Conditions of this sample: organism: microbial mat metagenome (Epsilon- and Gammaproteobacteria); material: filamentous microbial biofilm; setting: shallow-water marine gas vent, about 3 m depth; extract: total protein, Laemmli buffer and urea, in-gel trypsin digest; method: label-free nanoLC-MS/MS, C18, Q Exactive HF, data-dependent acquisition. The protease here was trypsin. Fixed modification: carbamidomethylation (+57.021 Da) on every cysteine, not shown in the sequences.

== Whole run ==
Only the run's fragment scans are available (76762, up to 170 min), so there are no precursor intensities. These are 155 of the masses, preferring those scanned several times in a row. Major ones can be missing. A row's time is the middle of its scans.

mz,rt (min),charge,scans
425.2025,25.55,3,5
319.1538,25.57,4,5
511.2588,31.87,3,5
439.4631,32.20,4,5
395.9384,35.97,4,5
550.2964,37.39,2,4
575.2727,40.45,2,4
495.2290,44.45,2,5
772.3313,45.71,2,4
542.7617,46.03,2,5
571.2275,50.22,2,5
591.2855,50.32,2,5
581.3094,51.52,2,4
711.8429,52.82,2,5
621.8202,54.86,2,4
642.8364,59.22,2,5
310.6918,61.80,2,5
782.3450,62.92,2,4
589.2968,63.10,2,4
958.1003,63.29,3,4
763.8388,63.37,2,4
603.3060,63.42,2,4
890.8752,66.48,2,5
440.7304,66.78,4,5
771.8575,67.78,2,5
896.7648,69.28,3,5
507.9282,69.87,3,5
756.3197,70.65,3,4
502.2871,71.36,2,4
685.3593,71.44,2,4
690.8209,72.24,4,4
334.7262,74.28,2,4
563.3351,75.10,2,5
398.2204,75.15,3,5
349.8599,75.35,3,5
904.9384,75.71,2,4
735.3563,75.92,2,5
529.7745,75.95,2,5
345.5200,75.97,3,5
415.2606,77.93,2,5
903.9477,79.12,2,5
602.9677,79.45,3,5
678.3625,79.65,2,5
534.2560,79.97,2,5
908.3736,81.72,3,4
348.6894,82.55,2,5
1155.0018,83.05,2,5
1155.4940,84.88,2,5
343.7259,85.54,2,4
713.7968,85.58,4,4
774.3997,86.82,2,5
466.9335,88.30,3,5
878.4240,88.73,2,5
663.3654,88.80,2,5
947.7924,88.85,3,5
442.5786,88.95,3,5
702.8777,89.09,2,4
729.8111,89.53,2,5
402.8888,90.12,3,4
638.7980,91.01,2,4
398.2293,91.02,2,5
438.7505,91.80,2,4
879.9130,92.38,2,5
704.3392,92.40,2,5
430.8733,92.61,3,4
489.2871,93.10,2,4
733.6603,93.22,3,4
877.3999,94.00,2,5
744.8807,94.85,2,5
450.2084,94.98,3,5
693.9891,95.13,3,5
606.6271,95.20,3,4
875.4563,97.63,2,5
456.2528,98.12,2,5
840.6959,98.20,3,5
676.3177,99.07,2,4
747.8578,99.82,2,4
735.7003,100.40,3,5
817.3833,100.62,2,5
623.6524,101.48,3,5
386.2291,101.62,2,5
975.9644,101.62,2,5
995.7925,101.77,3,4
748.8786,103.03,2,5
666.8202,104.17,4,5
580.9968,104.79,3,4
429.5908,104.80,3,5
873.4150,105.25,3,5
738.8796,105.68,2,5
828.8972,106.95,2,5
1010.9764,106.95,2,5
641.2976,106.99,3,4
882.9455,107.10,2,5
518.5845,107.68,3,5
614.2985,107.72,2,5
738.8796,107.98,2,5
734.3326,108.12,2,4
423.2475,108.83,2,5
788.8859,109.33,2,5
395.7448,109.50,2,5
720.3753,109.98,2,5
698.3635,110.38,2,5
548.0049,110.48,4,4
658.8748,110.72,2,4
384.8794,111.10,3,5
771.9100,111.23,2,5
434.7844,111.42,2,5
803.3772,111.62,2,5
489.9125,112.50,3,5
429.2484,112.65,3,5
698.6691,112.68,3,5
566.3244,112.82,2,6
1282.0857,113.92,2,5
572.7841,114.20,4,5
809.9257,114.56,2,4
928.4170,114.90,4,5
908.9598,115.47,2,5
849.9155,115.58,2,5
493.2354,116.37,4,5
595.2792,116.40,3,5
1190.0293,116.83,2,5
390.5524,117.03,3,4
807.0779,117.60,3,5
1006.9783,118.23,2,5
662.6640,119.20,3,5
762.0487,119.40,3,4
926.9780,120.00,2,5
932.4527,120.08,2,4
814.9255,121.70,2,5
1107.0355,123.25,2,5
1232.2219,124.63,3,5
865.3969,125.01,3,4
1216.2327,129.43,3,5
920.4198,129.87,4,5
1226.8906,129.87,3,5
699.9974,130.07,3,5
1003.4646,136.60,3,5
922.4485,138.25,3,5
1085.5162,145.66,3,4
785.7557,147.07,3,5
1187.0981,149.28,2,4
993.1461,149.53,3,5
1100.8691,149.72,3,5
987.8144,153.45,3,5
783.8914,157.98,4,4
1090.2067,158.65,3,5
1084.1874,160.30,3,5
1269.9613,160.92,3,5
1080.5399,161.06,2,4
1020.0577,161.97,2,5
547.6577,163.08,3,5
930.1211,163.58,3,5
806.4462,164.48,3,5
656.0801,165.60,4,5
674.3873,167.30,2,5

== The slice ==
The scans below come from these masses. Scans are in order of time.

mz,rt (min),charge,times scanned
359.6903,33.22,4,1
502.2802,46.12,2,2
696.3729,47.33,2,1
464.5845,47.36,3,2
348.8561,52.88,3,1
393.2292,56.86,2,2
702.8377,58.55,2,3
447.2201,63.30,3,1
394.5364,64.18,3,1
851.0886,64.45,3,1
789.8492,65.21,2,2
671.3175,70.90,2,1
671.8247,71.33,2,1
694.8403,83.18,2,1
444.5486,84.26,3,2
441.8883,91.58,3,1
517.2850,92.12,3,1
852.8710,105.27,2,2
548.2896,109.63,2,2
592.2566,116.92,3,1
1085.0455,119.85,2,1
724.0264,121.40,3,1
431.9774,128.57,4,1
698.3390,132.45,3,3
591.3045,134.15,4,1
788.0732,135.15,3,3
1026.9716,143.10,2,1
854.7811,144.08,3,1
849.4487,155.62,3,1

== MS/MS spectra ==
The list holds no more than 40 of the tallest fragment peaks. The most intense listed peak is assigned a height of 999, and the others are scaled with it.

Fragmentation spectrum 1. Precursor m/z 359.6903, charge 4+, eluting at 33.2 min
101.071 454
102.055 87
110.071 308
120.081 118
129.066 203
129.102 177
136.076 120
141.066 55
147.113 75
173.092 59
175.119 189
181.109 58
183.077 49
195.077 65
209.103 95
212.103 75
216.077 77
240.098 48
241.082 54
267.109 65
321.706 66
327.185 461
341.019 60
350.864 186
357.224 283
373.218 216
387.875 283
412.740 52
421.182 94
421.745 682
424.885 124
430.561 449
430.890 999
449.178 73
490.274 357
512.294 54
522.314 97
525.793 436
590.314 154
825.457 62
Best candidate: GAQEAHEAIRPTR
Estimated confidence: near certain
Could also be: none
Identified fragments:
101.071,a2
102.055,imm. E
110.071,imm. H
129.066,b2
175.119,y1
181.109,internal AH-CO
209.103,internal AH
240.098,b3-NH3
267.109,internal HE
321.706,y5^2
327.185,y8^3
350.864,y9^3
357.224,y6^2
373.218,y3
412.740,y7-H2O^2
421.745,y7^2
490.274,y8^2
512.294,y4-NH3
525.793,y9^2
590.314,y10^2
825.457,y7-NH3

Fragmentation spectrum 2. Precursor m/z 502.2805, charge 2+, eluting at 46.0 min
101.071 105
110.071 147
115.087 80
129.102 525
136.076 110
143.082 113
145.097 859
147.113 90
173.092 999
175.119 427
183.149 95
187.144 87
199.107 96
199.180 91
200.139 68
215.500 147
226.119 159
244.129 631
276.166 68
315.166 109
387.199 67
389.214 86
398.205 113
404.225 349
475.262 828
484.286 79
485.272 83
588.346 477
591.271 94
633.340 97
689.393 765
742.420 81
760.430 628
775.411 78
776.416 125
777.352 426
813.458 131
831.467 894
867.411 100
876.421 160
Best candidate: TAAATIAGTAR
Estimated confidence: near certain
Could also be: none
Identified fragments:
115.087,internal AA-CO
143.082,internal AA
145.097,a2
173.092,b2
175.119,y1
226.119,b3-H2O
244.129,b3
315.166,b4
387.199,y4-NH3
398.205,b5-H2O
404.225,y4
475.262,y5
588.346,y6
689.393,y7
742.420,y8-H2O
760.430,y8
813.458,y9-H2O
831.467,y9

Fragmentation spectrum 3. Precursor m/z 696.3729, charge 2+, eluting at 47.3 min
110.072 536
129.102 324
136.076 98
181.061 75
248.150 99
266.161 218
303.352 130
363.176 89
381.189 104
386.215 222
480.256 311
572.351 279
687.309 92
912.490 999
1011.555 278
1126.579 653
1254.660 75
Best candidate: HKDVPAGDIGVGAR
Estimated confidence: very likely
Could also be: none
Identified fragments:
110.072,imm. H
248.150,b2-H2O
266.161,b2
363.176,b3-H2O
381.189,b3
480.256,b4
572.351,y6
912.490,y10
1011.555,y11
1126.579,y12

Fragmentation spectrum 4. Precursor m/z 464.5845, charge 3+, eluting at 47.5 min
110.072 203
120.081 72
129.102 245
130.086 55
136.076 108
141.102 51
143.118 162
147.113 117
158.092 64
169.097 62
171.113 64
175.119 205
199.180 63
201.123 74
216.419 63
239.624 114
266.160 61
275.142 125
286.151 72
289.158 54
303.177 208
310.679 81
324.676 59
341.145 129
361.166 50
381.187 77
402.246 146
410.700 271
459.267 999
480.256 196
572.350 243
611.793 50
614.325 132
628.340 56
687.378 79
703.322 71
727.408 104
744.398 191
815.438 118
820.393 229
Same neutral mass as scan 3, in a different charge state and at about the same time. Recurring here: scan 3's b2, b3, b4 and y6.
Best candidate: HKDVPAGDIGVGAR
Estimated confidence: near certain
Could also be: none
Identified fragments:
110.072,imm. H
141.102,internal PA-CO
143.118,internal IG-CO
158.092,y1-NH3
169.097,internal PA
171.113,internal IG
175.119,y1
266.160,b2
286.151,y3-NH3
289.158,b5^2
303.177,y3
324.676,b6^2
341.145,internal PAGD
381.187,b3
402.246,y4
410.700,b8^2
459.267,y5
480.256,b4
572.350,y6
687.378,y7
744.398,y8
815.438,y9
820.393,b8

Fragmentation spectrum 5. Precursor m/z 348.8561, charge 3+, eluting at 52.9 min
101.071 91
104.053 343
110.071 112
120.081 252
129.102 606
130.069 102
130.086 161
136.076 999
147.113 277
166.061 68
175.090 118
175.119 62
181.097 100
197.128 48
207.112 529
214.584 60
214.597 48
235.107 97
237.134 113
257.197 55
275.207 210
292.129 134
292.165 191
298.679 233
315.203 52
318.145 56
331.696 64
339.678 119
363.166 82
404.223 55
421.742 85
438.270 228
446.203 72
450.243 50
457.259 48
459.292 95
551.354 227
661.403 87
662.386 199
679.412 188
Best candidate: MAYQIYKK
Estimated confidence: near certain
Could also be: none
Identified fragments:
101.071,imm. Q
104.053,imm. M
129.102,y1-H2O
130.086,y1-NH3
136.076,imm. Y
147.113,y1
175.090,a2
207.112,internal AY-CO
235.107,internal AY
257.197,y2-H2O
275.207,y2
292.129,internal YQ
292.165,internal YK
331.696,y5-NH3^2
363.166,internal AYQ
421.742,y6^2
438.270,y3
457.259,y7^2
551.354,y4
662.386,y5-NH3
679.412,y5

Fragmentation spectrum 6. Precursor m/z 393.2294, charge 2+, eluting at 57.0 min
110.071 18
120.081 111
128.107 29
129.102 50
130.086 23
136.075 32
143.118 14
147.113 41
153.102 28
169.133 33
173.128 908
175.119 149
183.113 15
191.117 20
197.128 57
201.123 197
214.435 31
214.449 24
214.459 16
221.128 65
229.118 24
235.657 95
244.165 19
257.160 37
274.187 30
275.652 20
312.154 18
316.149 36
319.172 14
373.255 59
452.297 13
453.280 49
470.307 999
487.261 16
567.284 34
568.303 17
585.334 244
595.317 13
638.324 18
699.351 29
Best candidate: SLDPVVR
Estimated confidence: very likely
Could also be: none
Identified fragments:
169.133,internal PV-CO
173.128,a2
175.119,y1
183.113,b2-H2O
197.128,internal PV
201.123,b2
229.118,internal LD
235.657,y4^2
257.160,y2-NH3
274.187,y2
312.154,internal DPV
316.149,b3
373.255,y3
452.297,y4-H2O
453.280,y4-NH3
470.307,y4
568.303,y5-NH3
585.334,y5

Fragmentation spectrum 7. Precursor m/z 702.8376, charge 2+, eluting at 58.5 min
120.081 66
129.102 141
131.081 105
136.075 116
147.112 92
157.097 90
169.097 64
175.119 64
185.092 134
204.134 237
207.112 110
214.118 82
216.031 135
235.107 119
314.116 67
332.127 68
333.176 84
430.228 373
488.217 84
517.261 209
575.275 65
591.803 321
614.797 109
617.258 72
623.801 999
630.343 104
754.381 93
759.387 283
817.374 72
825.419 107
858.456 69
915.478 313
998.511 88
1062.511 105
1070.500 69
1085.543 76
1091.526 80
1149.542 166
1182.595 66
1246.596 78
Best candidate: SAPSM(ox)GVELSPEGK
Estimated confidence: near certain
Could also be: none
Identified fragments:
129.102,y1-H2O
131.081,a2
147.112,y1
157.097,internal GV
169.097,internal AP
185.092,internal PS
204.134,y2
314.116,internal PSM(ox)-H2O
332.127,internal PSM(ox)
333.176,y3
430.228,y4
488.217,internal PSM(ox)GV
517.261,y5
575.275,y11^2
591.803,y12-CH4SO^2
614.797,y12-H2O^2
617.258,internal PSM(ox)GVE
623.801,y12^2
630.343,y6
759.387,y7
858.456,y8
915.478,y9
998.511,y10-CH4SO
1062.511,y10
1085.543,y11-CH4SO
1149.542,y11
1182.595,y12-CH4SO
1246.596,y12

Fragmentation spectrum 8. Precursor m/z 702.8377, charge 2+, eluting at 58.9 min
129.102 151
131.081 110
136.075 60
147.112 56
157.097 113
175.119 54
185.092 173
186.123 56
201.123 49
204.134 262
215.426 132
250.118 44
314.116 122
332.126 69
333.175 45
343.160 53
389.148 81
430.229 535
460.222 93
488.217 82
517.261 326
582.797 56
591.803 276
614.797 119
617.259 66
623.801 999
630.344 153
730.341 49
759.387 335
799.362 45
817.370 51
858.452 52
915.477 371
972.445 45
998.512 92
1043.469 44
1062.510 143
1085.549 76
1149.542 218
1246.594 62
Same precursor as scan 7 and at about the same time. Shared peaks include scan 7's y6, y7, y8, y9, y10, y11, y12 and y12^2.
Best candidate: SAPSM(ox)GVELSPEGK
Estimated confidence: near certain
Could also be: none
Identified fragments:
129.102,y1-H2O
131.081,a2
147.112,y1
157.097,internal GV
185.092,internal PS
186.123,y2-H2O
201.123,internal LS
204.134,y2
314.116,internal PSM(ox)-H2O
332.126,internal PSM(ox)
333.175,y3
343.160,b4
389.148,internal PSM(ox)G
430.229,y4
488.217,internal PSM(ox)GV
517.261,y5
591.803,y12-CH4SO^2
614.797,y12-H2O^2
617.259,internal PSM(ox)GVE
623.801,y12^2
630.344,y6
759.387,y7
858.452,y8
915.477,y9
998.512,y10-CH4SO
1062.510,y10
1085.549,y11-CH4SO
1149.542,y11
1246.594,y12

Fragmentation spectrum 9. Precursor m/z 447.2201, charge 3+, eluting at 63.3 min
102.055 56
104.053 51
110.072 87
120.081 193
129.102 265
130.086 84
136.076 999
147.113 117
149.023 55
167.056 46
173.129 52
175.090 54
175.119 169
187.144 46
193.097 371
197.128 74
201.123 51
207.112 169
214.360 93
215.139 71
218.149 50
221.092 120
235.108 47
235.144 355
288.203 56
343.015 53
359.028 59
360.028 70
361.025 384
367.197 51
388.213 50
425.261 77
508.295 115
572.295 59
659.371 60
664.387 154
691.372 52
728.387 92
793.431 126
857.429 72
Best candidate: YVGYEGVM(ox)HIR
Estimated confidence: near certain
Could also be: none
Identified fragments:
102.055,imm. E
104.053,imm. M
110.072,imm. H
136.076,imm. Y
175.119,y1
235.144,a2
288.203,y2
425.261,y3
508.295,y4-CH4SO
572.295,y4
664.387,y6-CH4SO
728.387,y6
793.431,y7-CH4SO
857.429,y7

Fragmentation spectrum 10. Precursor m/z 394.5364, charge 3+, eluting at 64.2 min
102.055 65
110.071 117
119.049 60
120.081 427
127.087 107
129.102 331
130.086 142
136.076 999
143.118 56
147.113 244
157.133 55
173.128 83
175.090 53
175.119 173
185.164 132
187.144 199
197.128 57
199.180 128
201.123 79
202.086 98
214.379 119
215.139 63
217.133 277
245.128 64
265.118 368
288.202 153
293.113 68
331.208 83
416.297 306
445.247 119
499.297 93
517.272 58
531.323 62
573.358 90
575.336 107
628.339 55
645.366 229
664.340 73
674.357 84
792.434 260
Best candidate: YEPFNDIRK
Estimated confidence: near certain
Could also be: none
Identified fragments:
102.055,imm. E
120.081,imm. F
129.102,y1-H2O
130.086,y1-NH3
136.076,imm. Y
147.113,y1
217.133,internal PF-CO
245.128,internal PF
265.118,a2
293.113,b2
416.297,y3
445.247,y7^2
531.323,y4
628.339,y5-NH3
645.366,y5
792.434,y6

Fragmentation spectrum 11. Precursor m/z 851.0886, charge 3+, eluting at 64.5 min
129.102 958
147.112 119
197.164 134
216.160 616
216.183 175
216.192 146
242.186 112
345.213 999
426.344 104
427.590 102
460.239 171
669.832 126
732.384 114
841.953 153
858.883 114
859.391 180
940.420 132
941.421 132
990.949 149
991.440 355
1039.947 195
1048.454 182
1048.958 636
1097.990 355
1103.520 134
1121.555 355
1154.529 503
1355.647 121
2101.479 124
Best candidate: KIIVDTYGGSCPHGGGAFSGKDPTK as its M+2 isotope
Estimated confidence: near certain
Could also be: none
Identified fragments:
129.102,y1-H2O
147.112,y1
242.186,b2
345.213,y3
460.239,y4
669.832,y14-NH3^2
732.384,y7
858.883,y18^2
859.391,y18^2+i
940.420,y19^2
990.949,y20^2
1039.947,y21-NH3^2
1048.454,y21^2
1048.958,y21^2+i
1097.990,y22^2
1121.555,y12
1154.529,y23^2
1355.647,y14

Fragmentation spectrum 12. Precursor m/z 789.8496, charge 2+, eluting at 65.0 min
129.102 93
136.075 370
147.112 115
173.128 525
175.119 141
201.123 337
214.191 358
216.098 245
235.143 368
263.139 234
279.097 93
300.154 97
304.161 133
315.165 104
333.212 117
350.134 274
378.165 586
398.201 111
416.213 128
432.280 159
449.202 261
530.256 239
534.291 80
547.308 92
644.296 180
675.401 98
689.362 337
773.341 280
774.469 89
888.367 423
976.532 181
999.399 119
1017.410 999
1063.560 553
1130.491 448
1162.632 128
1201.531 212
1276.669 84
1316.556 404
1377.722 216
Best candidate: VYDAIEDENPEER
Estimated confidence: near certain
Could also be: none
Identified fragments:
136.075,imm. Y
175.119,y1
235.143,a2
263.139,b2
279.097,internal YD
300.154,internal DAI
304.161,y2
350.134,internal YDA
378.165,b3
449.202,b4
530.256,y4
644.296,y5
773.341,y6
888.367,y7
999.399,y8-H2O
1017.410,y8
1130.491,y9
1201.531,y10
1316.556,y11

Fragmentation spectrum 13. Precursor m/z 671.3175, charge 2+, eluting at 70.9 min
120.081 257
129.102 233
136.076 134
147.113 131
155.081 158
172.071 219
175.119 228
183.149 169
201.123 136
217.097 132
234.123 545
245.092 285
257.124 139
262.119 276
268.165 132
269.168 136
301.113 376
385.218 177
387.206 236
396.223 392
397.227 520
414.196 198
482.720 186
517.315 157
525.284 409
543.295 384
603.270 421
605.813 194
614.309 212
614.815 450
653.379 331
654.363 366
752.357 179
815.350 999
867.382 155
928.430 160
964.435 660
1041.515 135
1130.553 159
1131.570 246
Best candidate: NGELLPDSPEDR
Estimated confidence: very likely
Could also be: none
Identified fragments:
172.071,b2
175.119,y1
301.113,b3
414.196,b4
603.270,y5
815.350,y7
928.430,y8
1041.515,y9

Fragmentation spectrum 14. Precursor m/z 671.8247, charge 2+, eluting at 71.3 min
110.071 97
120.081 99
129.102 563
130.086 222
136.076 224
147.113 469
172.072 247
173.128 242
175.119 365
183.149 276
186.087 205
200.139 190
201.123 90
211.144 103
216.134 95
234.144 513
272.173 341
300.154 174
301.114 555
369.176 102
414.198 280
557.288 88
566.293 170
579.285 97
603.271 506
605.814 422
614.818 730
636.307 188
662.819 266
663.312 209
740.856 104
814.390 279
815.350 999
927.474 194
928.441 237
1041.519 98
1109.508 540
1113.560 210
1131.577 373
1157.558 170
Best candidate: NGELLPDSPEDR as its M+1 isotope
Estimated confidence: very likely
Could also be: none
Identified fragments:
172.072,b2
175.119,y1
300.154,internal GEL
301.114,b3
414.198,b4
603.271,y5
815.350,y7
928.441,y8
1041.519,y9

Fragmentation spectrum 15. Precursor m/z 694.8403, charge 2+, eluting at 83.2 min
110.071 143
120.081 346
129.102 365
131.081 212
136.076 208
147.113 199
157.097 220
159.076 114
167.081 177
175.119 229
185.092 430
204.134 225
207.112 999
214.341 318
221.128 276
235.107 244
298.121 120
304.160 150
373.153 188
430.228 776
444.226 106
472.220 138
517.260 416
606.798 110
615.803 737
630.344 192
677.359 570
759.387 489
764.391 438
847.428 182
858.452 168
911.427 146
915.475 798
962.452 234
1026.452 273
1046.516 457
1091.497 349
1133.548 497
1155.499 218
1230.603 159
Against scan 7, this peptide measures about 15.99 Da lighter. The peaks in common include scan 7's y1, y2, y4, y5, y6, y7, y8 and y9. Shifted by that mass, divided by the ion's charge: that scan's y10 to 1046.516, y11 to 1133.548, y12 to 1230.603, y12^2 to 615.803.
Best candidate: SAPSMGVELSPEGK
Estimated confidence: near certain
Could also be: none
Identified fragments:
129.102,y1-H2O
131.081,a2
147.113,y1
157.097,internal GV
159.076,b2
167.081,internal PS-H2O
185.092,internal PS
204.134,y2
373.153,internal PSMG
430.228,y4
472.220,internal PSMGV
517.260,y5
606.798,y12-H2O^2
615.803,y12^2
630.344,y6
759.387,y7
858.452,y8
915.475,y9
1046.516,y10
1133.548,y11
1230.603,y12

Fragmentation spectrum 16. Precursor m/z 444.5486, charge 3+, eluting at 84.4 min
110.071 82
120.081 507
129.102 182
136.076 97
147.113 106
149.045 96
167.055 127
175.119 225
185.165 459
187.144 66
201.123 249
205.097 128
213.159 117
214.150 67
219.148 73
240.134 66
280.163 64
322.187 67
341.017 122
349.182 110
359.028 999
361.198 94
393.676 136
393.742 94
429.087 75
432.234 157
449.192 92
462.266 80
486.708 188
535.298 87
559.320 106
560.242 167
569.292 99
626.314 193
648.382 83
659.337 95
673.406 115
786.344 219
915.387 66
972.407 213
Best candidate: IVFGECGHAWR
Estimated confidence: near certain
Could also be: none
Identified fragments:
110.071,imm. H
120.081,imm. F
175.119,y1
185.165,a2
205.097,internal FG
213.159,b2
361.198,y2
393.676,y6^2
432.234,y3
449.192,y7-H2O^2
486.708,y8^2
560.242,y9^2
569.292,y4
626.314,y5
786.344,y6
915.387,y7
972.407,y8

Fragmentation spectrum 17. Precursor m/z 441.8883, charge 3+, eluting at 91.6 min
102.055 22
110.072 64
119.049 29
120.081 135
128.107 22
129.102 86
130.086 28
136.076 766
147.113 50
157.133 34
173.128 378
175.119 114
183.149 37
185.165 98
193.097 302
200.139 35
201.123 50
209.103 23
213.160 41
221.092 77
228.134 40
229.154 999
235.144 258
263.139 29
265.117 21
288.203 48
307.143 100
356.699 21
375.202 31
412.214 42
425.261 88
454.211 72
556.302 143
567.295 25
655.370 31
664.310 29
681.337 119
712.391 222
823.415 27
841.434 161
Compared with scan 9, this peptide measures about 16.00 Da lighter. Shared peaks include that scan's y1, y2 and y3. Moved by the same mass: scan 9's y4 to 556.302, y6 to 712.391, y7 to 841.434.
Best candidate: YVGYEGVMHIR
Estimated confidence: near certain
Could also be: none
Identified fragments:
102.055,imm. E
110.072,imm. H
136.076,imm. Y
175.119,y1
193.097,internal GY-CO
221.092,internal GY
235.144,a2
263.139,b2
288.203,y2
356.699,y6^2
412.214,y7-H2O^2
425.261,y3
556.302,y4
655.370,y5
712.391,y6
841.434,y7

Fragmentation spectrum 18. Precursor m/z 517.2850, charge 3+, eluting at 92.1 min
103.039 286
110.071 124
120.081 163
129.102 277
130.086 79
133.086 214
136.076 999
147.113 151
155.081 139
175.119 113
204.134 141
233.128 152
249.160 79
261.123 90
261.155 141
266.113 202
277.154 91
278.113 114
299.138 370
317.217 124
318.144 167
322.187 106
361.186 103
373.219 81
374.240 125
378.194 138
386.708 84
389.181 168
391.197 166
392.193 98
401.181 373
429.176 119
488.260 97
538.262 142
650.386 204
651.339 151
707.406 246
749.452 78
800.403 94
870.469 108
Best candidate: TKHGYN(deam)VVYLLNK
Estimated confidence: likely
Could also be: TKHGYNVVYLLNK as its M+1 isotope, long shot
A deamidated peptide is hard to tell from a heavier isotope of the unmodified one.
Identified fragments, taking the likeliest candidate:
110.071,imm. H
129.102,y1-H2O
130.086,y1-NH3
136.076,imm. Y
147.113,y1
261.155,y2
374.240,y3
392.193,b7-H2O^2
650.386,y5
749.452,y6

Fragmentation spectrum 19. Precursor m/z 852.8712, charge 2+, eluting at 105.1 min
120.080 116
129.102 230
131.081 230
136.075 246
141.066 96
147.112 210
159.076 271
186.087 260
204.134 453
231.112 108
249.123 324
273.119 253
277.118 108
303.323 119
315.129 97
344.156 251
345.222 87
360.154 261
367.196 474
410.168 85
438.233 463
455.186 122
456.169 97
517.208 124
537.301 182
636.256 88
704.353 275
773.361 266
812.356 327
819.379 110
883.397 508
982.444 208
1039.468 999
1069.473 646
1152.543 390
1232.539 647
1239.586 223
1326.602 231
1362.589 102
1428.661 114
Best candidate: SANAEYWACDVAYGK
Estimated confidence: near certain
Could also be: none
Identified fragments:
129.102,y1-H2O
131.081,a2
136.075,imm. Y
141.066,b2-H2O
147.112,y1
159.076,b2
186.087,internal AN
204.134,y2
273.119,b3
315.129,internal NAE
344.156,b4
367.196,y3
438.233,y4
455.186,b5-H2O
456.169,b5-NH3
537.301,y5
636.256,b6
812.356,y7
883.397,y8
1069.473,y9
1232.539,y10

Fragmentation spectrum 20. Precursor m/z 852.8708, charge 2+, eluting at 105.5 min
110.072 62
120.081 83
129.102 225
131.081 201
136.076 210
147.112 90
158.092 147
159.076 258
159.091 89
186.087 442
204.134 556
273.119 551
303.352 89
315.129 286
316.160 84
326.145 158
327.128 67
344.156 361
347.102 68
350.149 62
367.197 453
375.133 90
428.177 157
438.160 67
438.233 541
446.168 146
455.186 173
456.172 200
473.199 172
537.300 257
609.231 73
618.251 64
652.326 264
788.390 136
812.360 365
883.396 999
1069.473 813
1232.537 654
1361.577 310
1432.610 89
The same precursor as scan 19 and at about the same time. The peaks in common include that scan's y2, y3, y4, y5, y7, y8, y9 and y10.
Best candidate: SANAEYWACDVAYGK
Estimated confidence: near certain
Could also be: none
Identified fragments:
129.102,y1-H2O
131.081,a2
136.076,imm. Y
147.112,y1
158.092,internal AN-CO
159.076,b2
159.091,imm. W
186.087,internal AN
204.134,y2
273.119,b3
315.129,internal NAE
316.160,a4
326.145,b4-H2O
327.128,b4-NH3
344.156,b4
347.102,internal ACD
350.149,internal YW
367.197,y3
375.133,internal CDV
438.233,y4
446.168,internal ACDV
455.186,b5-H2O
456.172,b5-NH3
473.199,b5
537.300,y5
618.251,b6-H2O
652.326,y6
812.360,y7
883.396,y8
1069.473,y9
1232.537,y10
1361.577,y11
1432.610,y12

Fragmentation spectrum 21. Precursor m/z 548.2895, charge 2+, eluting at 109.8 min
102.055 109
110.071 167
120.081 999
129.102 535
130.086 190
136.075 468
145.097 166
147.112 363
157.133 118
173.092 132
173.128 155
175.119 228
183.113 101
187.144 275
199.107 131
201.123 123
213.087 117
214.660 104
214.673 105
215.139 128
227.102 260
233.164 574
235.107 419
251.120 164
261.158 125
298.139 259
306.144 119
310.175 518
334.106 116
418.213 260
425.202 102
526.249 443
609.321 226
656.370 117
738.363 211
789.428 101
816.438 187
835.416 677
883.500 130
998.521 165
Best candidate: IFPEALDYK
Estimated confidence: very likely
Could also be: none
Identified fragments:
102.055,imm. E
120.081,imm. F
129.102,y1-H2O
130.086,y1-NH3
136.075,imm. Y
147.112,y1
199.107,internal PE-CO
227.102,internal PE
233.164,a2
261.158,b2
298.139,internal PEA
310.175,y2
418.213,y7^2
425.202,y3
526.249,internal PEALD
609.321,y5
738.363,y6
835.416,y7

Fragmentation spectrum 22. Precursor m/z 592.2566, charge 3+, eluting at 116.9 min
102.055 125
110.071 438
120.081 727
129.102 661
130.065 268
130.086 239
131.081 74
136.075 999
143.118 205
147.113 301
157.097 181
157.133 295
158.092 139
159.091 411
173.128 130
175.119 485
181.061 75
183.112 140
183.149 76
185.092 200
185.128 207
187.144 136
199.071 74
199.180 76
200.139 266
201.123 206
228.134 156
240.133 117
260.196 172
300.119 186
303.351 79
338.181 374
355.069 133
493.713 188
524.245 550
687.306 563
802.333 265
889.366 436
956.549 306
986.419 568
Best candidate: EDWGSLTPSDYGEYR
Estimated confidence: near certain
Could also be: none
Identified fragments:
102.055,a1
136.075,imm. Y
157.097,internal PS-CO
158.092,y1-NH3
159.091,imm. W
173.128,internal SL-CO
175.119,y1
183.112,internal SL-H2O
185.092,internal PS
201.123,internal SL
300.119,internal PSD
338.181,y2
493.713,y8^2
524.245,y4
687.306,y5
802.333,y6
889.366,y7
986.419,y8

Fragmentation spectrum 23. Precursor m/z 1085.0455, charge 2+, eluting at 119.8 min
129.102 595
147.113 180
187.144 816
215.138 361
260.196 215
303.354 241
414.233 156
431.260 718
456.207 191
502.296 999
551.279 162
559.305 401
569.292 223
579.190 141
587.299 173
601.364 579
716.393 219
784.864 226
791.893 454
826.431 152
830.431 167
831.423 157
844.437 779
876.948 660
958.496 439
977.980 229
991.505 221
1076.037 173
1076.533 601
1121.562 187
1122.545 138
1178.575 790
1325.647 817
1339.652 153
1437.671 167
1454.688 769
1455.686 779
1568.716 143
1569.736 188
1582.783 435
Best candidate: TLSDGLKEFGYQNDVAGNIK
Estimated confidence: near certain
Could also be: none
Identified fragments:
129.102,y1-H2O
147.113,y1
187.144,a2
215.138,b2
260.196,y2
414.233,y4-NH3
431.260,y4
456.207,b5-H2O
502.296,y5
559.305,a6
569.292,b6-H2O
587.299,b6
601.364,y6
716.393,y7
784.864,b14^2
791.893,y14^2
826.431,b8-H2O
830.431,y8
844.437,b8
876.948,y16^2
958.496,y9
977.980,y18^2
991.505,b9
1076.037,parent-H2O^2
1076.533,parent-NH3^2
1121.562,y10
1178.575,y11
1325.647,y12
1339.652,b12
1437.671,y13-NH3
1454.688,y13
1455.686,y13+i
1568.716,b14
1582.783,y14

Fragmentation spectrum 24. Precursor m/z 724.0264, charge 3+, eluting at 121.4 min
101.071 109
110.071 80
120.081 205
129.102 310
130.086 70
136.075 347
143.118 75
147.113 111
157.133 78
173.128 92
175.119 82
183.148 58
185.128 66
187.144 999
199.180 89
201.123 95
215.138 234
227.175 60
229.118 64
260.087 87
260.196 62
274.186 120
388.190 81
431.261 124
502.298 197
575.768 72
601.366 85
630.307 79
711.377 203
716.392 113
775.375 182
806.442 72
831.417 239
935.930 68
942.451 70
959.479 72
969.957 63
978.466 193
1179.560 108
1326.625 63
Relative to scan 23, the neutral mass is about 0.98 Da heavier. The peaks in common include that scan's b2, y1, y2, y4, y5, y6 and y7. Moved by the same mass, divided by the ion's charge: that scan's y8 to 831.417, y9 to 959.479, y11 to 1179.560, y12 to 1326.625, y18^2 to 978.466.
Best candidate: TLSDGLKEFGYQN(deam)DVAGNIK
Estimated confidence: near certain
Could also be: none
Identified fragments:
101.071,imm. Q
120.081,imm. F
129.102,y1-H2O
130.086,y1-NH3
136.075,imm. Y
147.113,y1
173.128,internal LS-CO
187.144,a2
201.123,internal LS
215.138,b2
260.087,internal SDG
260.196,y2
431.261,y4
502.298,y5
601.366,y6
716.392,y7
831.417,y8
942.451,y9-NH3
959.479,y9
969.957,y18-NH3^2
978.466,y18^2
1179.560,y11
1326.625,y12

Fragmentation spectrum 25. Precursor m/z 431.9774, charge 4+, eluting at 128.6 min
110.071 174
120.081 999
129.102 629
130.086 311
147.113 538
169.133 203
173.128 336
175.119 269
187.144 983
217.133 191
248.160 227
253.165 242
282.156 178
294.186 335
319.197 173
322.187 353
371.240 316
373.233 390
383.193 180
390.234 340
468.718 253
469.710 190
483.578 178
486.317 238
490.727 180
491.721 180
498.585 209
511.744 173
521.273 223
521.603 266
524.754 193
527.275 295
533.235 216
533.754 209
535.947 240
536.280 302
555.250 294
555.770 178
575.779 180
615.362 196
Best candidate: TIRPFPTAELLEATK plus a calcium ion in place of two protons (+37.947 Da), site not determined
Estimated confidence: toss-up
Could also be: none
Identified fragments:
120.081,imm. F
129.102,y1-H2O
130.086,y1-NH3
147.113,y1
187.144,a2
248.160,y2
319.197,y3
371.240,b3
555.770,y10^2
615.362,b5

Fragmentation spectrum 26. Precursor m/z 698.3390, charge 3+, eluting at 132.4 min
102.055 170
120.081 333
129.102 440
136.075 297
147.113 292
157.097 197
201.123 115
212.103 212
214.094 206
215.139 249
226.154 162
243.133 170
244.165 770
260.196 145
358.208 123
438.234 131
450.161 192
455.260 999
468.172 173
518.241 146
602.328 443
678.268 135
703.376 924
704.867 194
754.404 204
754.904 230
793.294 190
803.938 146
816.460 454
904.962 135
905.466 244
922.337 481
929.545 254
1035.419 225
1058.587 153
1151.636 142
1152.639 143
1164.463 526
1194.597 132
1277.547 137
Best candidate: KSCAACDELELLTFPNPK
Estimated confidence: near certain
Could also be: none
Identified fragments:
102.055,imm. E
120.081,imm. F
129.102,y1-H2O
147.113,y1
212.103,internal PN
215.139,internal LT
226.154,y2-H2O
243.133,internal EL
244.165,y2
358.208,y3
438.234,y4-NH3
455.260,y4
518.241,b5
602.328,y5
678.268,b6
703.376,y6
793.294,b7
816.460,y7
922.337,b8
929.545,y8
1035.419,b9
1058.587,y9
1164.463,b10
1277.547,b11

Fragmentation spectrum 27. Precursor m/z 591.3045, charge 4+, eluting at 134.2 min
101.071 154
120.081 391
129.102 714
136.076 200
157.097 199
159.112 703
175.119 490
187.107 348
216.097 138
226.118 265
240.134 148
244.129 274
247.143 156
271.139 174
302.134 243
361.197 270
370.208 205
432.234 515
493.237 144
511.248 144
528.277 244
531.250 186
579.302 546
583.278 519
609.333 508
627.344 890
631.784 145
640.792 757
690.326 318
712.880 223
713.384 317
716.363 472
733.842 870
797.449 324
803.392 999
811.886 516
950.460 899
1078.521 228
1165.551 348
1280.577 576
Best candidate: EKGVNVIGVSVDSQFSHFAWR
Estimated confidence: near certain
Could also be: none
Identified fragments:
101.071,imm. Q
120.081,imm. F
129.102,internal GV-CO
157.097,internal GV
159.112,internal VS-CO
175.119,y1
187.107,internal VS
216.097,internal SQ
226.118,internal GVS-H2O
240.134,b2-H2O
244.129,internal GVS
271.139,internal GVN
302.134,internal SVD
361.197,y2
370.208,internal GVNV
432.234,y3
511.248,b5-NH3
528.277,b5
531.250,y8-NH3^2
579.302,y4
583.278,y9^2
609.333,b6-H2O
627.344,b6
631.784,y10-H2O^2
640.792,y10^2
690.326,y11^2
716.363,y5
733.842,y12^2
797.449,b8
803.392,y6
811.886,y14^2
950.460,y7
1078.521,y8
1165.551,y9
1280.577,y10

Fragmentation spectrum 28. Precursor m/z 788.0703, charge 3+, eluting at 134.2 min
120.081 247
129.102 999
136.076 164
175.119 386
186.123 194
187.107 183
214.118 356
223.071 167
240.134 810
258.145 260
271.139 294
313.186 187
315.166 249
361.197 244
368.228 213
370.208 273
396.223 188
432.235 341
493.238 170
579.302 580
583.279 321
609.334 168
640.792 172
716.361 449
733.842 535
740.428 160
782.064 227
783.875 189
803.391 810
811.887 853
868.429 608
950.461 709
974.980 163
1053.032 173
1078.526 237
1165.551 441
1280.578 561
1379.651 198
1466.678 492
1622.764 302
The same neutral mass as scan 27, in a different charge state and at about the same time. The peaks in common include that scan's y7, y8, y9, y9^2, y10, y10^2, y12^2 and y14^2.
Best candidate: EKGVNVIGVSVDSQFSHFAWR
Estimated confidence: near certain
Could also be: none
Identified fragments:
120.081,imm. F
175.119,y1
186.123,internal KG
187.107,internal VS
214.118,internal VN
240.134,b2-H2O
258.145,b2
271.139,internal GVN
313.186,internal VNV
315.166,b3
361.197,y2
370.208,internal GVNV
396.223,b4-H2O
432.235,y3
579.302,y4
583.279,y9^2
609.334,b6-H2O
640.792,y10^2
716.361,y5
733.842,y12^2
740.428,b7
782.064,parent-H2O^3
803.391,y6
811.887,y14^2
868.429,y15^2
950.461,y7
974.980,y17^2
1053.032,y19^2
1078.526,y8
1165.551,y9
1280.578,y10
1379.651,y11
1466.678,y12
1622.764,y14

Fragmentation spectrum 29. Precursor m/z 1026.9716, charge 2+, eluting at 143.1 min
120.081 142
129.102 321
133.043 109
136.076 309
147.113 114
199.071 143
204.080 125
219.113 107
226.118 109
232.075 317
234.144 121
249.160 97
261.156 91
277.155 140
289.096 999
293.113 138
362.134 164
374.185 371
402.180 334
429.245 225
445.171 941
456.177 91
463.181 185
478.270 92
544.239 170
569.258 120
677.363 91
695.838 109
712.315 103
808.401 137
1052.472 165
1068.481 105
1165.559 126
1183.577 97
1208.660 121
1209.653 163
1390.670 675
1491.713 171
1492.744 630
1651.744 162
Best candidate: CAGICTPQLEDMAQMLSK
Estimated confidence: very likely
Could also be: none
Identified fragments:
129.102,y1-H2O
133.043,a1
147.113,y1
204.080,a2
226.118,internal PQ
232.075,b2
234.144,y2
289.096,b3
374.185,a4
402.180,b4
478.270,y4
677.363,y6
695.838,y12^2
808.401,y7
1052.472,y9
1165.559,y10
1390.670,y12
1491.713,y13
1651.744,y14

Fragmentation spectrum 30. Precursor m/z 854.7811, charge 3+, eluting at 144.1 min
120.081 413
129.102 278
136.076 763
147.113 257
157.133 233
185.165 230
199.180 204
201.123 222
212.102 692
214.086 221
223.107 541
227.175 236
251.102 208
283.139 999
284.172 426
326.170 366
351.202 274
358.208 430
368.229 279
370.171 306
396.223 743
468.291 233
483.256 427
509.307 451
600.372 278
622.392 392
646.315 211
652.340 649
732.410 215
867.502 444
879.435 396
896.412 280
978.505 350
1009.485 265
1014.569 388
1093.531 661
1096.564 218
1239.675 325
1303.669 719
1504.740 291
Best candidate: YSPNAIIISVSNPLDVM(ox)TYAIHK
Estimated confidence: near certain
Could also be: none
Identified fragments:
129.102,y1-H2O
136.076,imm. Y
147.113,y1
223.107,a2
251.102,b2
283.139,internal PNA
284.172,y2
326.170,internal PLD
370.171,internal SPNA
396.223,internal PNAI
468.291,y4
509.307,internal PNAII
622.392,internal PNAIII
646.315,b6
652.340,y11^2
879.435,y7
978.505,y8
1093.531,y9
1239.675,y11-CH4SO
1303.669,y11
1504.740,y13

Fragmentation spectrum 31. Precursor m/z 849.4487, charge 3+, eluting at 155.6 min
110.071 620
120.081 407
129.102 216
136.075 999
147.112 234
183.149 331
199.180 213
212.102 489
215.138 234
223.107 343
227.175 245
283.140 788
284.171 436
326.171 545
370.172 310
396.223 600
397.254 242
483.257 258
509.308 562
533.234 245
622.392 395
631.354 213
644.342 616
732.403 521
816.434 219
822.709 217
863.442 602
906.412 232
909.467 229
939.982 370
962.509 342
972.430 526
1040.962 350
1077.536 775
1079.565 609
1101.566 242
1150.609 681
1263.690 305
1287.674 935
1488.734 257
Against scan 30, the neutral mass is about 16.00 Da lighter. Shared peaks include scan 30's y1 and y2. Moved by the same mass, divided by the ion's charge: that scan's y7 to 863.442, y8 to 962.509, y9 to 1077.536, y11 to 1287.674, y11^2 to 644.342.
Best candidate: YSPNAIIISVSNPLDVMTYAIHK
Estimated confidence: near certain
Could also be: none
Identified fragments:
110.071,imm. H
129.102,y1-H2O
136.075,imm. Y
147.112,y1
199.180,internal II-CO
212.102,internal PN
223.107,a2
227.175,internal II
283.140,internal PNA
284.171,y2
326.171,internal PLD
370.172,internal SPNA
396.223,internal PNAI
397.254,y3
509.308,internal PNAII
533.234,b5
622.392,internal PNAIII
631.354,y5
644.342,y11^2
732.403,y6
863.442,y7
962.509,y8
1077.536,y9
1287.674,y11
Likely also present: AAMYIAGLIDTLEYR (2+), giving y7 909.467, y9 1079.565, y10 1150.609, y11 1263.690

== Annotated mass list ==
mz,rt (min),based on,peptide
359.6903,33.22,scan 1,GAQEAHEAIRPTR
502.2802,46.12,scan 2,TAAATIAGTAR
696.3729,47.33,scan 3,HKDVPAGDIGVGAR
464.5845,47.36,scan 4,HKDVPAGDIGVGAR
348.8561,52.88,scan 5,MAYQIYKK
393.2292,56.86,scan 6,SLDPVVR
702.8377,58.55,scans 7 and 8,SAPSM(ox)GVELSPEGK
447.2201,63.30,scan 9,YVGYEGVM(ox)HIR
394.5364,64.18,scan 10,YEPFNDIRK
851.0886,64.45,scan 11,KIIVDTYGGSCPHGGGAFSGKDPTK as its M+2 isotope
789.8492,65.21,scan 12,VYDAIEDENPEER
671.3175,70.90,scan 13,NGELLPDSPEDR
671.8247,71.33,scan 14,NGELLPDSPEDR as its M+1 isotope
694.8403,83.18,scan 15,SAPSMGVELSPEGK
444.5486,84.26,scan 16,IVFGECGHAWR
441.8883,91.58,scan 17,YVGYEGVMHIR
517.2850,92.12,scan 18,TKHGYN(deam)VVYLLNK (uncertain)
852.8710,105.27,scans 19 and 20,SANAEYWACDVAYGK
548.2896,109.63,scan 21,IFPEALDYK
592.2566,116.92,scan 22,EDWGSLTPSDYGEYR
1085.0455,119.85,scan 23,TLSDGLKEFGYQNDVAGNIK
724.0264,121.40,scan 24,TLSDGLKEFGYQN(deam)DVAGNIK
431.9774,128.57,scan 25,TIRPFPTAELLEATK + a calcium ion in place of two protons (+37.947 Da) (site open) (only a guess)
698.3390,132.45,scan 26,KSCAACDELELLTFPNPK
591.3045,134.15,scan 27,EKGVNVIGVSVDSQFSHFAWR
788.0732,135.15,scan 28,EKGVNVIGVSVDSQFSHFAWR
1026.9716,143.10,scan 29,CAGICTPQLEDMAQMLSK
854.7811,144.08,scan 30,YSPNAIIISVSNPLDVM(ox)TYAIHK
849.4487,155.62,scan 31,YSPNAIIISVSNPLDVMTYAIHK